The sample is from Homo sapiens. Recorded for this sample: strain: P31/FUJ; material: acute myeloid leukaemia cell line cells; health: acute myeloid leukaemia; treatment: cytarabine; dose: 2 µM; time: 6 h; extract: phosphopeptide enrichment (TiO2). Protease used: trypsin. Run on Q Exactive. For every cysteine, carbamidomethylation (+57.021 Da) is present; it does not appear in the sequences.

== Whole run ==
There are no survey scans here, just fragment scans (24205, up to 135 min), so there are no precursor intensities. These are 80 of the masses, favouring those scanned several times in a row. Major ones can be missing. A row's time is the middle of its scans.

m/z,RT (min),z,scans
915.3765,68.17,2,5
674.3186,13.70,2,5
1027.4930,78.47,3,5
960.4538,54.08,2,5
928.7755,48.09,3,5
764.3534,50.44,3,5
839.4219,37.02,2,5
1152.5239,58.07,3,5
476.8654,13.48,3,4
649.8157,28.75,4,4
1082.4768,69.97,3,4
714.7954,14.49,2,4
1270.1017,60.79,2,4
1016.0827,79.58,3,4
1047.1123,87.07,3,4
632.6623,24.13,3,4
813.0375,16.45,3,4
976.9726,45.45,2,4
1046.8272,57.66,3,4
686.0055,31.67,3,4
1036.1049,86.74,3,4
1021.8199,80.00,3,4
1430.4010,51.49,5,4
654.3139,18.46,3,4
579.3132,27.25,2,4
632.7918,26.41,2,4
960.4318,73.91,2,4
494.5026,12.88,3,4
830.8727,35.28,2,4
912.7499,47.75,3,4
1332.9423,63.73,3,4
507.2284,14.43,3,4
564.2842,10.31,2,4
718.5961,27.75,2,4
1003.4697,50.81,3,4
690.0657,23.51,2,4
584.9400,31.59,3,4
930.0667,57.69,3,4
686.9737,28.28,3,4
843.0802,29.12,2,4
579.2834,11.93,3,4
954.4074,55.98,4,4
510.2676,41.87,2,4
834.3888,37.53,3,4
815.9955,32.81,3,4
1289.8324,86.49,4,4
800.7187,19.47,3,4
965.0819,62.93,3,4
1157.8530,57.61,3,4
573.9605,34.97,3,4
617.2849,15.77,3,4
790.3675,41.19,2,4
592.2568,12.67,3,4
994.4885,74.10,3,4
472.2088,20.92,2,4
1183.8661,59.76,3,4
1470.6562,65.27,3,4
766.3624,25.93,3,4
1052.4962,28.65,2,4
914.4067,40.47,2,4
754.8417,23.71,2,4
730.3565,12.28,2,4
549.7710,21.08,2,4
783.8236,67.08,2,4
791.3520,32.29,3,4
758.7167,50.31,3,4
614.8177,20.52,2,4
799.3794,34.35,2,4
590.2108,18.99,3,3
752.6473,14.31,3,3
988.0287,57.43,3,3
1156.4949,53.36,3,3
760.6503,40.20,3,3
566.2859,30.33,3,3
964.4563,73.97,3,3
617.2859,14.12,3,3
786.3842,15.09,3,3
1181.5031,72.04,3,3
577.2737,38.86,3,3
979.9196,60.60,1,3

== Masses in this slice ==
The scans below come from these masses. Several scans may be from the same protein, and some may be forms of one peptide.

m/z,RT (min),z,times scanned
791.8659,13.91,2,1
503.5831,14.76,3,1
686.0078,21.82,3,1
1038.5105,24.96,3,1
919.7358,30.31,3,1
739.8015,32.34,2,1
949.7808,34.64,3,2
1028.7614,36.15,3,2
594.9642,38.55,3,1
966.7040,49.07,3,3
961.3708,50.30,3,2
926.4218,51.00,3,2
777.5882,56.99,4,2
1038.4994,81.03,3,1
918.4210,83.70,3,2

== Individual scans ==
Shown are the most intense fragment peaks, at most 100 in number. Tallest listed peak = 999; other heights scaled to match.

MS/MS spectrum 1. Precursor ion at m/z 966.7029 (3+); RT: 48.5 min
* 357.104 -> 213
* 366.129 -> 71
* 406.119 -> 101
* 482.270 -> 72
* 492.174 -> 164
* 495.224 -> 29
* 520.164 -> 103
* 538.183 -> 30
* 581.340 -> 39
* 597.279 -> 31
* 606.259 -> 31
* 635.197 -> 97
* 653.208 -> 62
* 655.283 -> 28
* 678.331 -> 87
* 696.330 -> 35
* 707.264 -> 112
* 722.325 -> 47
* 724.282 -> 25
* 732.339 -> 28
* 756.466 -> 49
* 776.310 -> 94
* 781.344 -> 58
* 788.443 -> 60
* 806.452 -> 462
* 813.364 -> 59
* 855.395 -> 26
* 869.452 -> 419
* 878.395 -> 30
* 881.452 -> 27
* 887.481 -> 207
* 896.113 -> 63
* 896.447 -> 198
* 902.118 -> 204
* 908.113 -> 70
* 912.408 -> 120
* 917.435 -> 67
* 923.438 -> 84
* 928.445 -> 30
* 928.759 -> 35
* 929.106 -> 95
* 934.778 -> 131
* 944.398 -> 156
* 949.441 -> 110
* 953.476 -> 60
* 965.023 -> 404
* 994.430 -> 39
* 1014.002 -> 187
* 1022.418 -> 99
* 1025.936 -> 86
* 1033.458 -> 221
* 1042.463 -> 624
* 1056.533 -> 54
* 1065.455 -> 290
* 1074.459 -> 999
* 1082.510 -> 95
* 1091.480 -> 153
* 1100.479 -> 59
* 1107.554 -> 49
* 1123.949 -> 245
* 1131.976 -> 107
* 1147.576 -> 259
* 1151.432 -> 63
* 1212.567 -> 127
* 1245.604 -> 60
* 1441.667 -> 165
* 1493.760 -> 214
Fragment ions: y4 (482.27), y5 (581.34), y7 (806.45), y8 (953.48), y9 (1082.51), y12 (1441.67), b5 (538.18), b6 (653.21), y7-H2O (788.44), y10-CH4SO (1147.58), y10-H2O²⁺ (597.28), y14-H3PO4²⁺ (813.36), y16-H3PO4²⁺ (944.40), y17-H3PO4²⁺ (1025.94), y18-H3PO4²⁺ (1074.46), y19-H3PO4²⁺ (1131.98), b4-H2O (357.10), b5-H2O (520.16), b6-H2O (635.20), internal DSY (366.13)
Best match: DGDSYDPYDFS(ph)DTEEEM(ox)PQVHTPK (medium, 80%) / DGDSYDPYDFSDT(ph)EEEM(ox)PQVHTPK (very low, 10%)
These differ only in where the modification sits.
From: DNA replication licensing factor MCM3 (MCM3, P25205)

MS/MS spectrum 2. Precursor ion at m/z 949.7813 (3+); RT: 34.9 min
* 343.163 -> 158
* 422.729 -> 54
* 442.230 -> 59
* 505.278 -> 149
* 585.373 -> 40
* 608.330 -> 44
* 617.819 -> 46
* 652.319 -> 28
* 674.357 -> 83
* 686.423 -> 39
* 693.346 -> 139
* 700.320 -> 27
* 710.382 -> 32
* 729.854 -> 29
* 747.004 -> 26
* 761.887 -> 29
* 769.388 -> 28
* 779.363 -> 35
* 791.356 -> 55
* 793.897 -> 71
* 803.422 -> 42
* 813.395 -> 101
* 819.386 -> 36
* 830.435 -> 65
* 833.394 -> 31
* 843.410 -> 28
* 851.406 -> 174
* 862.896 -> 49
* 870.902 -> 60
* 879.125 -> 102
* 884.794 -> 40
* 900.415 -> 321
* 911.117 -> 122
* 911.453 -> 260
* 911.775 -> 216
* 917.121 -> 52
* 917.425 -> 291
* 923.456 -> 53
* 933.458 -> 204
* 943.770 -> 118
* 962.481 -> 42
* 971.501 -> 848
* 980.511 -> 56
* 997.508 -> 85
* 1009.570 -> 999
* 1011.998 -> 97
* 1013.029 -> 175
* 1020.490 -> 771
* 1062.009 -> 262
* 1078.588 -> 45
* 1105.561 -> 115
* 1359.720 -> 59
Fragment ions: y5 (585.37), y6 (686.42), y9 (1009.57), y9²⁺ (505.28), y17²⁺ (923.46), y19²⁺ (1020.49), b3 (343.16), b4 (442.23), y10-H3PO4 (1078.59), y11-H3PO4²⁺ (608.33), y13-H3PO4 (1359.72), y19-H3PO4²⁺ (971.50), y19-NH3²⁺ (1012.00), y20-H3PO4²⁺ (1062.01), b7-H3PO4 (710.38), b17-H3PO4²⁺ (870.90), precursor-H3PO4³⁺ (917.12), precursor-H2O³⁺ (943.77)
Best match: QDVVGKT(ph)PPSTTVGSHS(ph)PPETPVLTR (fairly high, 90%)
From: MYND-type zinc finger-containing chromatin reader ZMYND8 (ZMYND8, Q9ULU4)

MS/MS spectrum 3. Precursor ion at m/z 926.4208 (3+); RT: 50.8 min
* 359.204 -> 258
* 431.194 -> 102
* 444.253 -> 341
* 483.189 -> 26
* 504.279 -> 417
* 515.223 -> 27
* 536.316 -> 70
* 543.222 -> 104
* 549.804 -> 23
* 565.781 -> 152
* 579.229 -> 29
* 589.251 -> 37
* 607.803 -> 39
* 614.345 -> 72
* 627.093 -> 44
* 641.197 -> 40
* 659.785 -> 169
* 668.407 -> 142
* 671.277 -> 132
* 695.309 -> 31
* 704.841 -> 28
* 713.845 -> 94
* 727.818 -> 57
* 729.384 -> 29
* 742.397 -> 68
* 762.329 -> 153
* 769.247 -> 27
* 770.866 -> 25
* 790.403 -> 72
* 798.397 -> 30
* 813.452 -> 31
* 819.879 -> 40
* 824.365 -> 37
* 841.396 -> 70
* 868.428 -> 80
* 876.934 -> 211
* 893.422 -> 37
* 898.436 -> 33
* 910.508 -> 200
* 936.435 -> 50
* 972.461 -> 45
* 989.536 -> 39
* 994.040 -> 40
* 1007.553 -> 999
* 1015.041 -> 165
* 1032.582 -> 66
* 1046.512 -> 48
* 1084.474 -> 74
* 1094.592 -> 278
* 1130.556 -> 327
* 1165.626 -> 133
Fragment ions: y4 (444.25), y6 (614.35), y7 (742.40), y8 (813.45), y9 (910.51), y10 (1007.55), y10²⁺ (504.28), y11 (1094.59), y12 (1165.63), y16²⁺ (798.40), b5 (641.20), b6 (769.25), y10-H2O (989.54), b5-H3PO4 (543.22), b6-H3PO4 (671.28), b8-H3PO4 (841.40), b10-H3PO4 (1084.47), internal PGFE (431.19)
Best match: MDS(ph)NIQGIENPGFEASPPAQGIPEAK (fairly high, 90%)
From: V-type immunoglobulin domain-containing suppressor of T-cell activation (VSIR, Q9H7M9)

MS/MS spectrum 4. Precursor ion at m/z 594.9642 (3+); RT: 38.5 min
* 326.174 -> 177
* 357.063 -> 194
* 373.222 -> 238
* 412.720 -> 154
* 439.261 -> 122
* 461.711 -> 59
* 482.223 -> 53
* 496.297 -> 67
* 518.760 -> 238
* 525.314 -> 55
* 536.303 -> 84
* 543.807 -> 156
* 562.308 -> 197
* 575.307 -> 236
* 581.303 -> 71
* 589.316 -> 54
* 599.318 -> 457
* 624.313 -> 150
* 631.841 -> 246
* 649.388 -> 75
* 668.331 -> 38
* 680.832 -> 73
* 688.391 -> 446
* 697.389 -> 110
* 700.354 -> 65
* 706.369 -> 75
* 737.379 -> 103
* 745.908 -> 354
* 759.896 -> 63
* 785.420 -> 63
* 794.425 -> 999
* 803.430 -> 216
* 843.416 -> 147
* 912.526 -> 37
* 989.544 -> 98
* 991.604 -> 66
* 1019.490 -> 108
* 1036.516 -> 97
Fragment ions: y3 (373.22), y5 (599.32), y7²⁺ (461.71), y11²⁺ (680.83), y12²⁺ (737.38), y14²⁺ (843.42), b5 (536.30), b6 (649.39), y5-H2O (581.30), y6-H3PO4 (668.33), y7-H3PO4²⁺ (412.72), y9-H3PO4 (1036.52), y9-H3PO4²⁺ (518.76), y10-H3PO4²⁺ (575.31), y11-H3PO4²⁺ (631.84), y12-H3PO4²⁺ (688.39), y13-H3PO4²⁺ (745.91), y14-H3PO4²⁺ (794.43), b10-H3PO4²⁺ (543.81), precursor-H3PO4³⁺ (562.31), internal PDL (326.17)
Best match: PPDLLIPDRS(ph)PEPTR (high, 99%)
From: Peptidyl-prolyl cis-trans isomerase-like 4 (PPIL4, Q8WUA2)

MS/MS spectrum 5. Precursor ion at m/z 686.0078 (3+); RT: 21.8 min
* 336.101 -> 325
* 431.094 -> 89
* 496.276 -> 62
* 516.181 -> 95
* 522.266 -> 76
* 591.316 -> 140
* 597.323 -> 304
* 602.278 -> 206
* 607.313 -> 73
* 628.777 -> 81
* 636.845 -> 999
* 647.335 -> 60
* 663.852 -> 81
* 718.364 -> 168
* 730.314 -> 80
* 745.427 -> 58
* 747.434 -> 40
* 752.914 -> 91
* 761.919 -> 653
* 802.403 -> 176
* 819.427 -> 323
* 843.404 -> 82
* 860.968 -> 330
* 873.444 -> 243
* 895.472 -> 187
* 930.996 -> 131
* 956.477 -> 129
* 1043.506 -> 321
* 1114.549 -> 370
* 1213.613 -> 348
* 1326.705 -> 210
Fragment ions: y5 (647.34), y6 (718.36), y7 (819.43), y8 (956.48), y9 (1043.51), y9²⁺ (522.27), y10 (1114.55), y11 (1213.61), y11²⁺ (607.31), y12 (1326.71), y12²⁺ (663.85), y14²⁺ (761.92), y16²⁺ (860.97), b3 (336.10), b7 (730.31), b8 (843.40), y7-NH3 (802.40), y14-H2O²⁺ (752.91), y17-H3PO4²⁺ (895.47), y18-H3PO4²⁺ (931.00), b5-H2O (516.18), b8-H3PO4 (745.43)
Best match: PAS(ph)PTPVIVASHTANKEEK (high, 98%)
From: Coatomer subunit beta' (COPB2, P35606)

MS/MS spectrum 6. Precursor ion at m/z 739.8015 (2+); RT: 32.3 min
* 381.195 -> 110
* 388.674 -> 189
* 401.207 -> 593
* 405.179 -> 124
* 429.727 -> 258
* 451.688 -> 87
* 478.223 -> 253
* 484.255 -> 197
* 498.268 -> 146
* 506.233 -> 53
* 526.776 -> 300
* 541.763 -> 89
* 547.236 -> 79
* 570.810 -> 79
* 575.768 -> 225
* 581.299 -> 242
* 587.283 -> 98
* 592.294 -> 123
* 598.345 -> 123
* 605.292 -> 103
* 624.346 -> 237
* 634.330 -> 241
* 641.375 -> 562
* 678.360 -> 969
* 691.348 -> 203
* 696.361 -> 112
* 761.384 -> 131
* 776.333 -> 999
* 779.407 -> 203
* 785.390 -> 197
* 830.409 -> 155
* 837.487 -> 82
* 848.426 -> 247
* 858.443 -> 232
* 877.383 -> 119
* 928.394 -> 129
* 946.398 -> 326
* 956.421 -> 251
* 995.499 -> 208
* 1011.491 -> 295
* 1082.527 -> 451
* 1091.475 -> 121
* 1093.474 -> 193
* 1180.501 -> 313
Fragment ions: y3 (401.21), y6 (776.33), y6²⁺ (388.67), y7 (877.38), y4-H3PO4 (484.26), y5-H3PO4 (581.30), y6-H3PO4 (678.36), y7-H3PO4 (779.41), y8-H3PO4 (946.40), y9-H3PO4 (1093.47), y9-H3PO4²⁺ (547.24), y10-H3PO4 (1180.50), b6-H3PO4 (605.29)
Best match: VTSFS(ph)TPPT(ph)PER (high, 98%)
From: Uncharacterized protein KIAA0930 (KIAA0930, Q6ICG6)

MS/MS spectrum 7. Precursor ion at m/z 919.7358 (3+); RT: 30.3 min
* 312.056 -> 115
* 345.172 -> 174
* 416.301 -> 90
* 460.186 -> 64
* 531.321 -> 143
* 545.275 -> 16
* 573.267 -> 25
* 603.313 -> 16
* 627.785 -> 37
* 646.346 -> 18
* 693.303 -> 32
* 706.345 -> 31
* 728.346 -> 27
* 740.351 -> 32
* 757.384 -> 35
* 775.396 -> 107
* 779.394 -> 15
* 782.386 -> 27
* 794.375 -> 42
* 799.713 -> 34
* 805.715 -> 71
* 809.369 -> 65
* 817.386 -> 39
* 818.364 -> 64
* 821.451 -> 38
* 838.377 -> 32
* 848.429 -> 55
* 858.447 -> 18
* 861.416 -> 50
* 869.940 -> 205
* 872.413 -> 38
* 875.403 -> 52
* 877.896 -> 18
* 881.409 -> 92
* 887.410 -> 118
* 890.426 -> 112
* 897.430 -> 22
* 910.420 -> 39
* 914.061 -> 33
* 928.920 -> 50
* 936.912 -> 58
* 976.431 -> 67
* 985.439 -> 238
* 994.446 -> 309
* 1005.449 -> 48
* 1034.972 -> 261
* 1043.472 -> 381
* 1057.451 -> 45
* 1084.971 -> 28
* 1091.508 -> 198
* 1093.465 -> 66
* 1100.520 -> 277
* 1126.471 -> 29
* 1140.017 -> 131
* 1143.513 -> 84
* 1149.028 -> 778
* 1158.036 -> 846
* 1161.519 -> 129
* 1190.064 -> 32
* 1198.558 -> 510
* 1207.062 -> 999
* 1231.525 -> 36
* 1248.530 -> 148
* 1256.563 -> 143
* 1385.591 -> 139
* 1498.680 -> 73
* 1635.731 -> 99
Fragment ions: y3 (416.30), y4 (531.32), y5 (646.35), y6 (775.40), y7 (890.43), y8 (1005.45), y21²⁺ (1256.56), b4 (460.19), b5 (573.27), b12²⁺ (706.35), y6-H2O (757.38), y7-H2O (872.41), y10-H3PO4 (1161.52), y11-H3PO4 (1248.53), y12-H3PO4 (1385.59), y12-H3PO4²⁺ (693.30), y13-H3PO4 (1498.68), y14-H3PO4 (1635.73), y14-H3PO4²⁺ (818.36), y17-H3PO4²⁺ (994.45), y19-H3PO4²⁺ (1100.52), y20-H3PO4²⁺ (1158.04), a5 (545.28), precursor-NH3³⁺ (914.06)
Best match: NMVDLVNTHHLHSSS(ph)DDEDDRLK (low, 60%) / NMVDLVNTHHLHSS(ph)SDDEDDRLK (very low, 20%) / NMVDLVNTHHLHS(ph)SSDDEDDRLK (very low, 15%)
These differ only in where the modification sits.
From: Serine/threonine-protein phosphatase 6 regulatory subunit 1 (PPP6R1, Q9UPN7)

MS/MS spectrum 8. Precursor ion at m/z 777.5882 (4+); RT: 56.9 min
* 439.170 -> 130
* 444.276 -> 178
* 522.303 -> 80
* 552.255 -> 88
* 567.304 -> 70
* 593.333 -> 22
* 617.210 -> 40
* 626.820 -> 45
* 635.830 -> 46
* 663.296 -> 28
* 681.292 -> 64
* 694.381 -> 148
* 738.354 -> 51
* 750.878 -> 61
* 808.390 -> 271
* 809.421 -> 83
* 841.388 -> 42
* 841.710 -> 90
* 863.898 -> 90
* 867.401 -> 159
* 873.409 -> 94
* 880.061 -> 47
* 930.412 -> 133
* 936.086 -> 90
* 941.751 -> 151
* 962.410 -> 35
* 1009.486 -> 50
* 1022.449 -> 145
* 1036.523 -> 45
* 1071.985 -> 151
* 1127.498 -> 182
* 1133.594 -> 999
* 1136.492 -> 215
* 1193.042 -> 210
Fragment ions: y4 (522.30), y5 (593.33), y6 (694.38), y7 (809.42), y9 (1036.52), y10 (1133.59), y10²⁺ (567.30), y11²⁺ (635.83), y13²⁺ (750.88), y14²⁺ (808.39), y16²⁺ (930.41), b6 (738.35), b7 (867.40), y11-H2O²⁺ (626.82), y15-H2O²⁺ (863.90), y18-H3PO4²⁺ (1022.45), y19-H3PO4²⁺ (1071.99), y20-H3PO4²⁺ (1136.49), y21-H3PO4²⁺ (1193.04), internal WDH (439.17), internal WDHI (552.26)
Best match: SVWDHIEVS(ph)DDEDETHPNIDTASLFR (high, 98%)
From: Hsp90 co-chaperone Cdc37 (CDC37, Q16543)

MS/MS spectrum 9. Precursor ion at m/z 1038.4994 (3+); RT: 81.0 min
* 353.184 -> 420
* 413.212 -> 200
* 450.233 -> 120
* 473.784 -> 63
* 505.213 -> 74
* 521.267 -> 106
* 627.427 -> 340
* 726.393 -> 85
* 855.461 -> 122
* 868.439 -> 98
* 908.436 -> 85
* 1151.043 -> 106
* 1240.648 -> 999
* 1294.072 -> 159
Fragment ions: y3 (413.21), y7 (855.46), y11 (1240.65), b3 (353.18), b4 (450.23), b5 (521.27)
Best match: (pyro)-QLQPASELWSS(ph)DGAAGLVGSLQEVTIHEK (very low, 20%) / (pyro)-QLQPASELWS(ph)SDGAAGLVGSLQEVTIHEK (very low, 20%) / (pyro)-QLQPAS(ph)ELWSSDGAAGLVGSLQEVTIHEK (very low, 20%)
These differ only in where the modification sits.
From: Anaphase-promoting complex subunit 1 (ANAPC1, Q9H1A4), if the peptide is right

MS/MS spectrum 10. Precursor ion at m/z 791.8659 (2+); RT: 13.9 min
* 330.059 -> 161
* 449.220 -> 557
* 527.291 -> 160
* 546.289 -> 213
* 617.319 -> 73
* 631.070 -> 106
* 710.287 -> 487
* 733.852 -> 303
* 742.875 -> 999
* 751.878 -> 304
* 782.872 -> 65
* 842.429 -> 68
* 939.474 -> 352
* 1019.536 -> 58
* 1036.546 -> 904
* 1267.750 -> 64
Fragment ions: y6 (546.29), y7 (617.32), y9 (842.43), y10 (939.47), y11 (1036.55), y11-NH3 (1019.54), b5-H3PO4 (449.22), precursor-H3PO4²⁺ (742.88), precursor-H2O²⁺ (782.87)
Best match: PPANS(ph)PPPQAPAGSSK (fairly high, 90%)
From: Ras-related protein Rab-44 (RAB44, Q7Z6P3)

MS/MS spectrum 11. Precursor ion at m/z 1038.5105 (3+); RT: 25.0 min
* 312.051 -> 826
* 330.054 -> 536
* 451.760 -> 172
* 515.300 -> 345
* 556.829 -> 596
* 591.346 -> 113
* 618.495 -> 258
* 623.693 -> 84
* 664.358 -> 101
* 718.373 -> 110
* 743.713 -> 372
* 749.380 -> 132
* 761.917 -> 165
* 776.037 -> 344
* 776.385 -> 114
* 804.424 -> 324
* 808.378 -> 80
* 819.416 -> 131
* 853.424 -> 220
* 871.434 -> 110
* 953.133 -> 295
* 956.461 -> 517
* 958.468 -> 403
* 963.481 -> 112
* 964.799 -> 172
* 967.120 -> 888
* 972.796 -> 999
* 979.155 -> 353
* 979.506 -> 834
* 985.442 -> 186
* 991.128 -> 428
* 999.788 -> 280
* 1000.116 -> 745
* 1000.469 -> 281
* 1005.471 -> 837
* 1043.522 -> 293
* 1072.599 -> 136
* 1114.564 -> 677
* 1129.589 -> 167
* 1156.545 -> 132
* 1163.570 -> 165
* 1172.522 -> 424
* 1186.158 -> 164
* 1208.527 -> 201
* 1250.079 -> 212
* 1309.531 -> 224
Against scan 5, this peptide measures about 1057.51 Da heavier. Recurring here: scan 5's y6, y7, y8, y9, y10 and y14²⁺.
Fragment ions: y6 (718.37), y7 (819.42), y8 (956.46), y9 (1043.52), y10 (1114.56), y14²⁺ (761.92), y19-H3PO4²⁺ (979.51), y22-H3PO4²⁺ (1129.59), y23-H3PO4²⁺ (1186.16)
Best match: STAQQELDGKPAS(ph)PTPVIVASHTANKEEK (low, 60%) / STAQQELDGKPASPT(ph)PVIVASHTANKEEK (very low, 25%)
These differ only in where the modification sits.
From: Coatomer subunit beta' (COPB2, P35606)

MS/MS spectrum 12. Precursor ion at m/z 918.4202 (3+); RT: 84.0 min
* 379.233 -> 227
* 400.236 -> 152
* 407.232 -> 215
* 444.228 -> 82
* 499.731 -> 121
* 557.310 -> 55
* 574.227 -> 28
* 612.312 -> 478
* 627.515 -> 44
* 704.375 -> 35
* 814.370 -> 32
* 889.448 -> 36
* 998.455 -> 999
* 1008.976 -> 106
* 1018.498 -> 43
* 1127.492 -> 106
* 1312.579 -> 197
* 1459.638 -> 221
Fragment ions: y6 (612.31), y8 (814.37), y10 (998.46), y10²⁺ (499.73), y11 (1127.49), y13 (1312.58), y14 (1459.64), internal PQAF (444.23), internal PQAFL (557.31), internal PQAFLF (704.38)
Best match: QISIS(ph)EPQAFLFGQEPSSDPDGAPR (low, 50%) / QIS(ph)ISEPQAFLFGQEPSSDPDGAPR (low, 40%)
These differ only in where the modification sits.
From: Ras-related protein Rab-44 (RAB44, Q7Z6P3)

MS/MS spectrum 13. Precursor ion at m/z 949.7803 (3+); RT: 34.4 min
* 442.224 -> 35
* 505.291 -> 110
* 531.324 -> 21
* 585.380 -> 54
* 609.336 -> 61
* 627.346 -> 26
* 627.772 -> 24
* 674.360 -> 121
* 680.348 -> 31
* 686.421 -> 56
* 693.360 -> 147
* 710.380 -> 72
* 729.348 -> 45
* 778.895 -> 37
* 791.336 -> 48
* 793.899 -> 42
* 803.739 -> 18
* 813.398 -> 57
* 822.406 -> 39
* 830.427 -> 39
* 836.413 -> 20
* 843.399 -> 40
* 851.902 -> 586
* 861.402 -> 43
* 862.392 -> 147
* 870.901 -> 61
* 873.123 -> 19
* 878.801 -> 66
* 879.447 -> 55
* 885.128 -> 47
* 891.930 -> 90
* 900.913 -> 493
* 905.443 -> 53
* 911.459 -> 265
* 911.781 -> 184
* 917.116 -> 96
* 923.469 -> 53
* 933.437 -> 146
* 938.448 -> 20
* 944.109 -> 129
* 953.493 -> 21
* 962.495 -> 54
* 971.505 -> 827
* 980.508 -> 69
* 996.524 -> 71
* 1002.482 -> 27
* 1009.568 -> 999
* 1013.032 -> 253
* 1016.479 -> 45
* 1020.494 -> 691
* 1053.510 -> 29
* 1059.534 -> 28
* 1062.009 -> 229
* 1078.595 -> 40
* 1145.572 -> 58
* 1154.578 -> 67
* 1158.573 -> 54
Same precursor as scan 2. Recurring here: that scan's b4, y5, y6, y9, y9²⁺ and y19²⁺.
Fragment ions: y5 (585.38), y6 (686.42), y9 (1009.57), y9²⁺ (505.29), y13²⁺ (729.35), y19²⁺ (1020.49), b4 (442.22), b6 (627.35), b9 (1002.48), y10-H3PO4 (1078.60), y10-H2O (1158.57), y13-H3PO4²⁺ (680.35), y19-H3PO4²⁺ (971.51), y20-H3PO4²⁺ (1062.01), y22-H3PO4²⁺ (1154.58), b6-H2O (609.34), b7-H3PO4 (710.38), b7-NH3 (791.34), b17-H3PO4²⁺ (870.90), precursor-H3PO4³⁺ (917.12), precursor-NH3³⁺ (944.11)
Best match: QDVVGKT(ph)PPSTTVGSHS(ph)PPETPVLTR (fairly high, 85%) / QDVVGKT(ph)PPSTTVGS(ph)HSPPETPVLTR (very low, 5%)
These differ only in where the modification sits.
From: MYND-type zinc finger-containing chromatin reader ZMYND8 (ZMYND8, Q9ULU4)

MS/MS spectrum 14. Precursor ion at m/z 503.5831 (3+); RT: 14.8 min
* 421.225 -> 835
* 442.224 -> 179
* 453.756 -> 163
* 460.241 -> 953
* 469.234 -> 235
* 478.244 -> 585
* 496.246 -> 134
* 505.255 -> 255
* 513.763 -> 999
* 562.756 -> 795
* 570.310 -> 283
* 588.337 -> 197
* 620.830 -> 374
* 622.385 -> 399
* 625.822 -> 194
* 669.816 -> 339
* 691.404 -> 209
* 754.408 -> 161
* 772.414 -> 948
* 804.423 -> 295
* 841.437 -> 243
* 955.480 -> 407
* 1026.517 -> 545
Fragment ions: y4 (460.24), y5 (588.34), y7 (772.41), y10²⁺ (562.76), y12²⁺ (669.82), y4-H2O (442.22), y7-H2O (754.41), y8-H3PO4 (841.44), y8-H3PO4²⁺ (421.23), y9-H3PO4 (955.48), y9-H3PO4²⁺ (478.24), y10-H3PO4 (1026.52), y10-H3PO4²⁺ (513.76), y11-H3PO4²⁺ (570.31), y12-H3PO4²⁺ (620.83)
Best match: AVTIANS(ph)PSKPSEK (high, 99%)
From: Serum response factor-binding protein 1 (SRFBP1, Q8NEF9)

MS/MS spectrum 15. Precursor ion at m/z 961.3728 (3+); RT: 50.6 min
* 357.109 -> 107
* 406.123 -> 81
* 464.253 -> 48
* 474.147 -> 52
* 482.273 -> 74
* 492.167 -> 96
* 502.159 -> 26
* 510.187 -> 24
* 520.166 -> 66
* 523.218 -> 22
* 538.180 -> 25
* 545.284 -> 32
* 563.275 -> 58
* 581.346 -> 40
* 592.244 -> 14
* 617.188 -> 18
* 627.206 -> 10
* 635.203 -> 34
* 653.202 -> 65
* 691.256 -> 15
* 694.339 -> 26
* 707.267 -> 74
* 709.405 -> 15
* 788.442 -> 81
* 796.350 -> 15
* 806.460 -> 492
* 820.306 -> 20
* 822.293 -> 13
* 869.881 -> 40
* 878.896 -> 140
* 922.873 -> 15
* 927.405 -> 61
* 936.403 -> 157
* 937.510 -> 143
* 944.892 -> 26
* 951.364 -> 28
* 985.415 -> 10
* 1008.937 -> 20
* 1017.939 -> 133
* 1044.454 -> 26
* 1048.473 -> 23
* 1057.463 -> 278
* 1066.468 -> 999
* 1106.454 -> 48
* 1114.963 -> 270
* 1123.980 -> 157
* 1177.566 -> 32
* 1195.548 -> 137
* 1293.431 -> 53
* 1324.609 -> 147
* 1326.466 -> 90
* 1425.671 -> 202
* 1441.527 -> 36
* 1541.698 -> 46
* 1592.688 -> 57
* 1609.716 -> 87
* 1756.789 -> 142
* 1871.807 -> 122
Fragment ions: y4 (482.27), y5 (581.35), y6 (709.41), y7 (806.46), y8 (937.51), y11 (1324.61), y12 (1425.67), y16²⁺ (985.42), b5 (538.18), b6 (653.20), y4-H2O (464.25), y7-H2O (788.44), y10-H2O (1177.57), y14-H3PO4 (1609.72), y15-H3PO4 (1756.79), y15-H3PO4²⁺ (878.90), y16-H3PO4 (1871.81), y16-H3PO4²⁺ (936.40), y17-H3PO4²⁺ (1017.94), y18-H3PO4²⁺ (1066.47), y18-H2O²⁺ (1106.45), y19-H3PO4²⁺ (1123.98), b4-H2O (357.11), b5-H2O (520.17), b6-H2O (635.20), a5 (510.19)
Best match: DGDSYDPYDFS(ph)DTEEEMPQVHTPK (fairly high, 95%)
From: DNA replication licensing factor MCM3 (MCM3, P25205)

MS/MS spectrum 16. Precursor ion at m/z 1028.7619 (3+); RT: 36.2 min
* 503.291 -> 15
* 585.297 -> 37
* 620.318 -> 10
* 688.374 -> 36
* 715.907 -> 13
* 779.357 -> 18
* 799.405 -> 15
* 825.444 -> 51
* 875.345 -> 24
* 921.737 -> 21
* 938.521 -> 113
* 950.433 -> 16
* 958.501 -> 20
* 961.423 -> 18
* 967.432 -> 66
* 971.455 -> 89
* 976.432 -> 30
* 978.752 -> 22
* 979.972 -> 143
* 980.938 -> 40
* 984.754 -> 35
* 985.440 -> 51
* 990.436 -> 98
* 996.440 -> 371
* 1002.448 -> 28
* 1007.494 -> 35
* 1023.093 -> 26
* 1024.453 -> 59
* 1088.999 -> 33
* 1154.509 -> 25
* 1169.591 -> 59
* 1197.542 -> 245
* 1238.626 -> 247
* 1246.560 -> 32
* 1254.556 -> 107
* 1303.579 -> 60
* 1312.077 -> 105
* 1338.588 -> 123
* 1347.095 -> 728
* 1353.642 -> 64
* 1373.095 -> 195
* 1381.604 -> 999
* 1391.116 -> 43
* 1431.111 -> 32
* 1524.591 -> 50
Fragment ions: y4 (503.29), y6 (688.37), y7 (825.44), y8 (938.52), y12 (1238.63), y13 (1353.64), y19²⁺ (1089.00), y22²⁺ (1254.56), y24²⁺ (1347.10), y24-NH3²⁺ (1338.59), y25-H3PO4²⁺ (1381.60), precursor-NH3³⁺ (1023.09)
Best match: SHS(ph)ANDSEEFFREDDGGADLHNATNLR (low, 60%) / S(ph)HSANDSEEFFREDDGGADLHNATNLR (very low, 30%)
These differ only in where the modification sits.
From: Uncharacterized protein KIAA0930 (KIAA0930, Q6ICG6)

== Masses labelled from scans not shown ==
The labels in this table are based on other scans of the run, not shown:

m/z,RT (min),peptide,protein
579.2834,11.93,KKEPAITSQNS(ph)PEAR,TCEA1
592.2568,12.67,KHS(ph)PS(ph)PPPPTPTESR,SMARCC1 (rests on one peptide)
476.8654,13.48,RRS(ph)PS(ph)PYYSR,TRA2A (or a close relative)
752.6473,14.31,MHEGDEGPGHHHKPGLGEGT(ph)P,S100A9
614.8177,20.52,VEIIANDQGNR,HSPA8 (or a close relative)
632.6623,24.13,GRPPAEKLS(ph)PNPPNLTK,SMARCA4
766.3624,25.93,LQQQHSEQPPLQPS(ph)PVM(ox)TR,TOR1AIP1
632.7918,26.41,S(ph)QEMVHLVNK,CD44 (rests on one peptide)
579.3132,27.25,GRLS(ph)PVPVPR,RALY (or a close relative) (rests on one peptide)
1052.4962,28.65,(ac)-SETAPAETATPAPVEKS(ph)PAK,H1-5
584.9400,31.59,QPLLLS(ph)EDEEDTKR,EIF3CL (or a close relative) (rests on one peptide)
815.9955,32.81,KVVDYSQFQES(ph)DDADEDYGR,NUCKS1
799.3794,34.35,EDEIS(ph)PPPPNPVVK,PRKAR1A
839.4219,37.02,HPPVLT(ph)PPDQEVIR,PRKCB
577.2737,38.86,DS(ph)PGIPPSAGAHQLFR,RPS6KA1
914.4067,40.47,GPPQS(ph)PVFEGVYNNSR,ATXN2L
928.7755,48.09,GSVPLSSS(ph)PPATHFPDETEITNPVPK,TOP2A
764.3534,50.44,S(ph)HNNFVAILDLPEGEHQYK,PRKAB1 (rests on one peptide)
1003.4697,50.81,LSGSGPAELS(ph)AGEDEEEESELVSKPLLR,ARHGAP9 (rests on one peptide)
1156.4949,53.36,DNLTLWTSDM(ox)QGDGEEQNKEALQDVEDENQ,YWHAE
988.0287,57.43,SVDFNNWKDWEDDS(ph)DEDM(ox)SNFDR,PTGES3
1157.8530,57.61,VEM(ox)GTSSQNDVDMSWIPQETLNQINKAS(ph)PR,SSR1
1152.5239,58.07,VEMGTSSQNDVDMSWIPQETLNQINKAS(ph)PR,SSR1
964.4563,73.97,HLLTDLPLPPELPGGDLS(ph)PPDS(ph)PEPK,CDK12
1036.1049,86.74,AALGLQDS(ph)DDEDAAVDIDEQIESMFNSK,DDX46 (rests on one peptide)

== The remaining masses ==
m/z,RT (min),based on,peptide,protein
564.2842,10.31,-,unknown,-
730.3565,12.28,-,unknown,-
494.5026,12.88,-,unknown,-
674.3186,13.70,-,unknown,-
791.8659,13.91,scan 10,PPANS(ph)PPPQAPAGSSK,RAB44
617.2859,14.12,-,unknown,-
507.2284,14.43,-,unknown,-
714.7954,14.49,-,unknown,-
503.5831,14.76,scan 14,AVTIANS(ph)PSKPSEK,SRFBP1
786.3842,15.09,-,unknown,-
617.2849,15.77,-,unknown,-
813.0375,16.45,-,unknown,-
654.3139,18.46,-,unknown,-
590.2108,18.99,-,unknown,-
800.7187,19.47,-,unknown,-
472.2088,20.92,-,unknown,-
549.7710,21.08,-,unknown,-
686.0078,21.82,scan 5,PAS(ph)PTPVIVASHTANKEEK,COPB2
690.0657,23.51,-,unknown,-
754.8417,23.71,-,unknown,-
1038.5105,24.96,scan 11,STAQQELDGKPAS(ph)PTPVIVASHTANKEEK (site uncertain),COPB2
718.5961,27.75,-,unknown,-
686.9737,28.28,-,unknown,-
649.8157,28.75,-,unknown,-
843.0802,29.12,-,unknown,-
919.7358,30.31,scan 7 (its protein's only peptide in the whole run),NMVDLVNTHHLHSSS(ph)DDEDDRLK (site uncertain),PPP6R1 (rests on one peptide)
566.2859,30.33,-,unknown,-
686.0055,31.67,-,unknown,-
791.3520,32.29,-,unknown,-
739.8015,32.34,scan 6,VTSFS(ph)TPPT(ph)PER,KIAA0930
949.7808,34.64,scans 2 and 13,QDVVGKT(ph)PPSTTVGSHS(ph)PPETPVLTR,ZMYND8
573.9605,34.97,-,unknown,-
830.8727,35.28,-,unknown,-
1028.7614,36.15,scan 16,SHS(ph)ANDSEEFFREDDGGADLHNATNLR (site uncertain),KIAA0930
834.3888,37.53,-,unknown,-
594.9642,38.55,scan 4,PPDLLIPDRS(ph)PEPTR,PPIL4
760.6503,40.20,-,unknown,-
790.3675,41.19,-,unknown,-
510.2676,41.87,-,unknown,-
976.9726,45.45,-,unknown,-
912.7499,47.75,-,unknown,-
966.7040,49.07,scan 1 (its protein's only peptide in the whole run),DGDSYDPYDFS(ph)DTEEEM(ox)PQVHTPK (site uncertain),MCM3 (rests on one peptide)
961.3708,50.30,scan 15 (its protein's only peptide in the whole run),DGDSYDPYDFS(ph)DTEEEMPQVHTPK,MCM3 (rests on one peptide)
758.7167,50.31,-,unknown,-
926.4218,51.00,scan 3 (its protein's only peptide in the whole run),MDS(ph)NIQGIENPGFEASPPAQGIPEAK,VSIR (rests on one peptide)
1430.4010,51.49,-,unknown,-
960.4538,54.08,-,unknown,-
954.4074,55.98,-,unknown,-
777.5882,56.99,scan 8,SVWDHIEVS(ph)DDEDETHPNIDTASLFR,CDC37
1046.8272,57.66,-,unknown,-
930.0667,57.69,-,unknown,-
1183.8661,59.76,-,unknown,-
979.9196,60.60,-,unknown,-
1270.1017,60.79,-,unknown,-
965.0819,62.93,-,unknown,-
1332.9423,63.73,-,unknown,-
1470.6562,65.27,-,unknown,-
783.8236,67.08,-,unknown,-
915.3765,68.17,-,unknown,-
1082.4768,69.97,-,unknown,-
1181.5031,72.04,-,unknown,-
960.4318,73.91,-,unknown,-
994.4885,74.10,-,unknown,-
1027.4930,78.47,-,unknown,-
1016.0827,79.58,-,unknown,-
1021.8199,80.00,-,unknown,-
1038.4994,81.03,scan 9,(pyro)-QLQPASELWSS(ph)DGAAGLVGSLQEVTIHEK (only a guess),"ANAPC1, if the peptide is right"
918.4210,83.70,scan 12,QISIS(ph)EPQAFLFGQEPSSDPDGAPR (site uncertain),RAB44
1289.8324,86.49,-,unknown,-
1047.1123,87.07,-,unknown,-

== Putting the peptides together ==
- Scans 5 and 11: 2 peptides of Coatomer subunit beta' (COPB2, P35606). These scans cover residues 847-875 of its 906 residues.
- Scans 6 and 16: 2 peptides of Uncharacterized protein KIAA0930 (KIAA0930, Q6ICG6). These scans cover residues 285-296 and 322-348 of its 404 residues.
- Scans 10 and 12: 2 peptides of Ras-related protein Rab-44 (RAB44, Q7Z6P3). These scans cover residues 409-433 and 505-520 of its 1021 residues.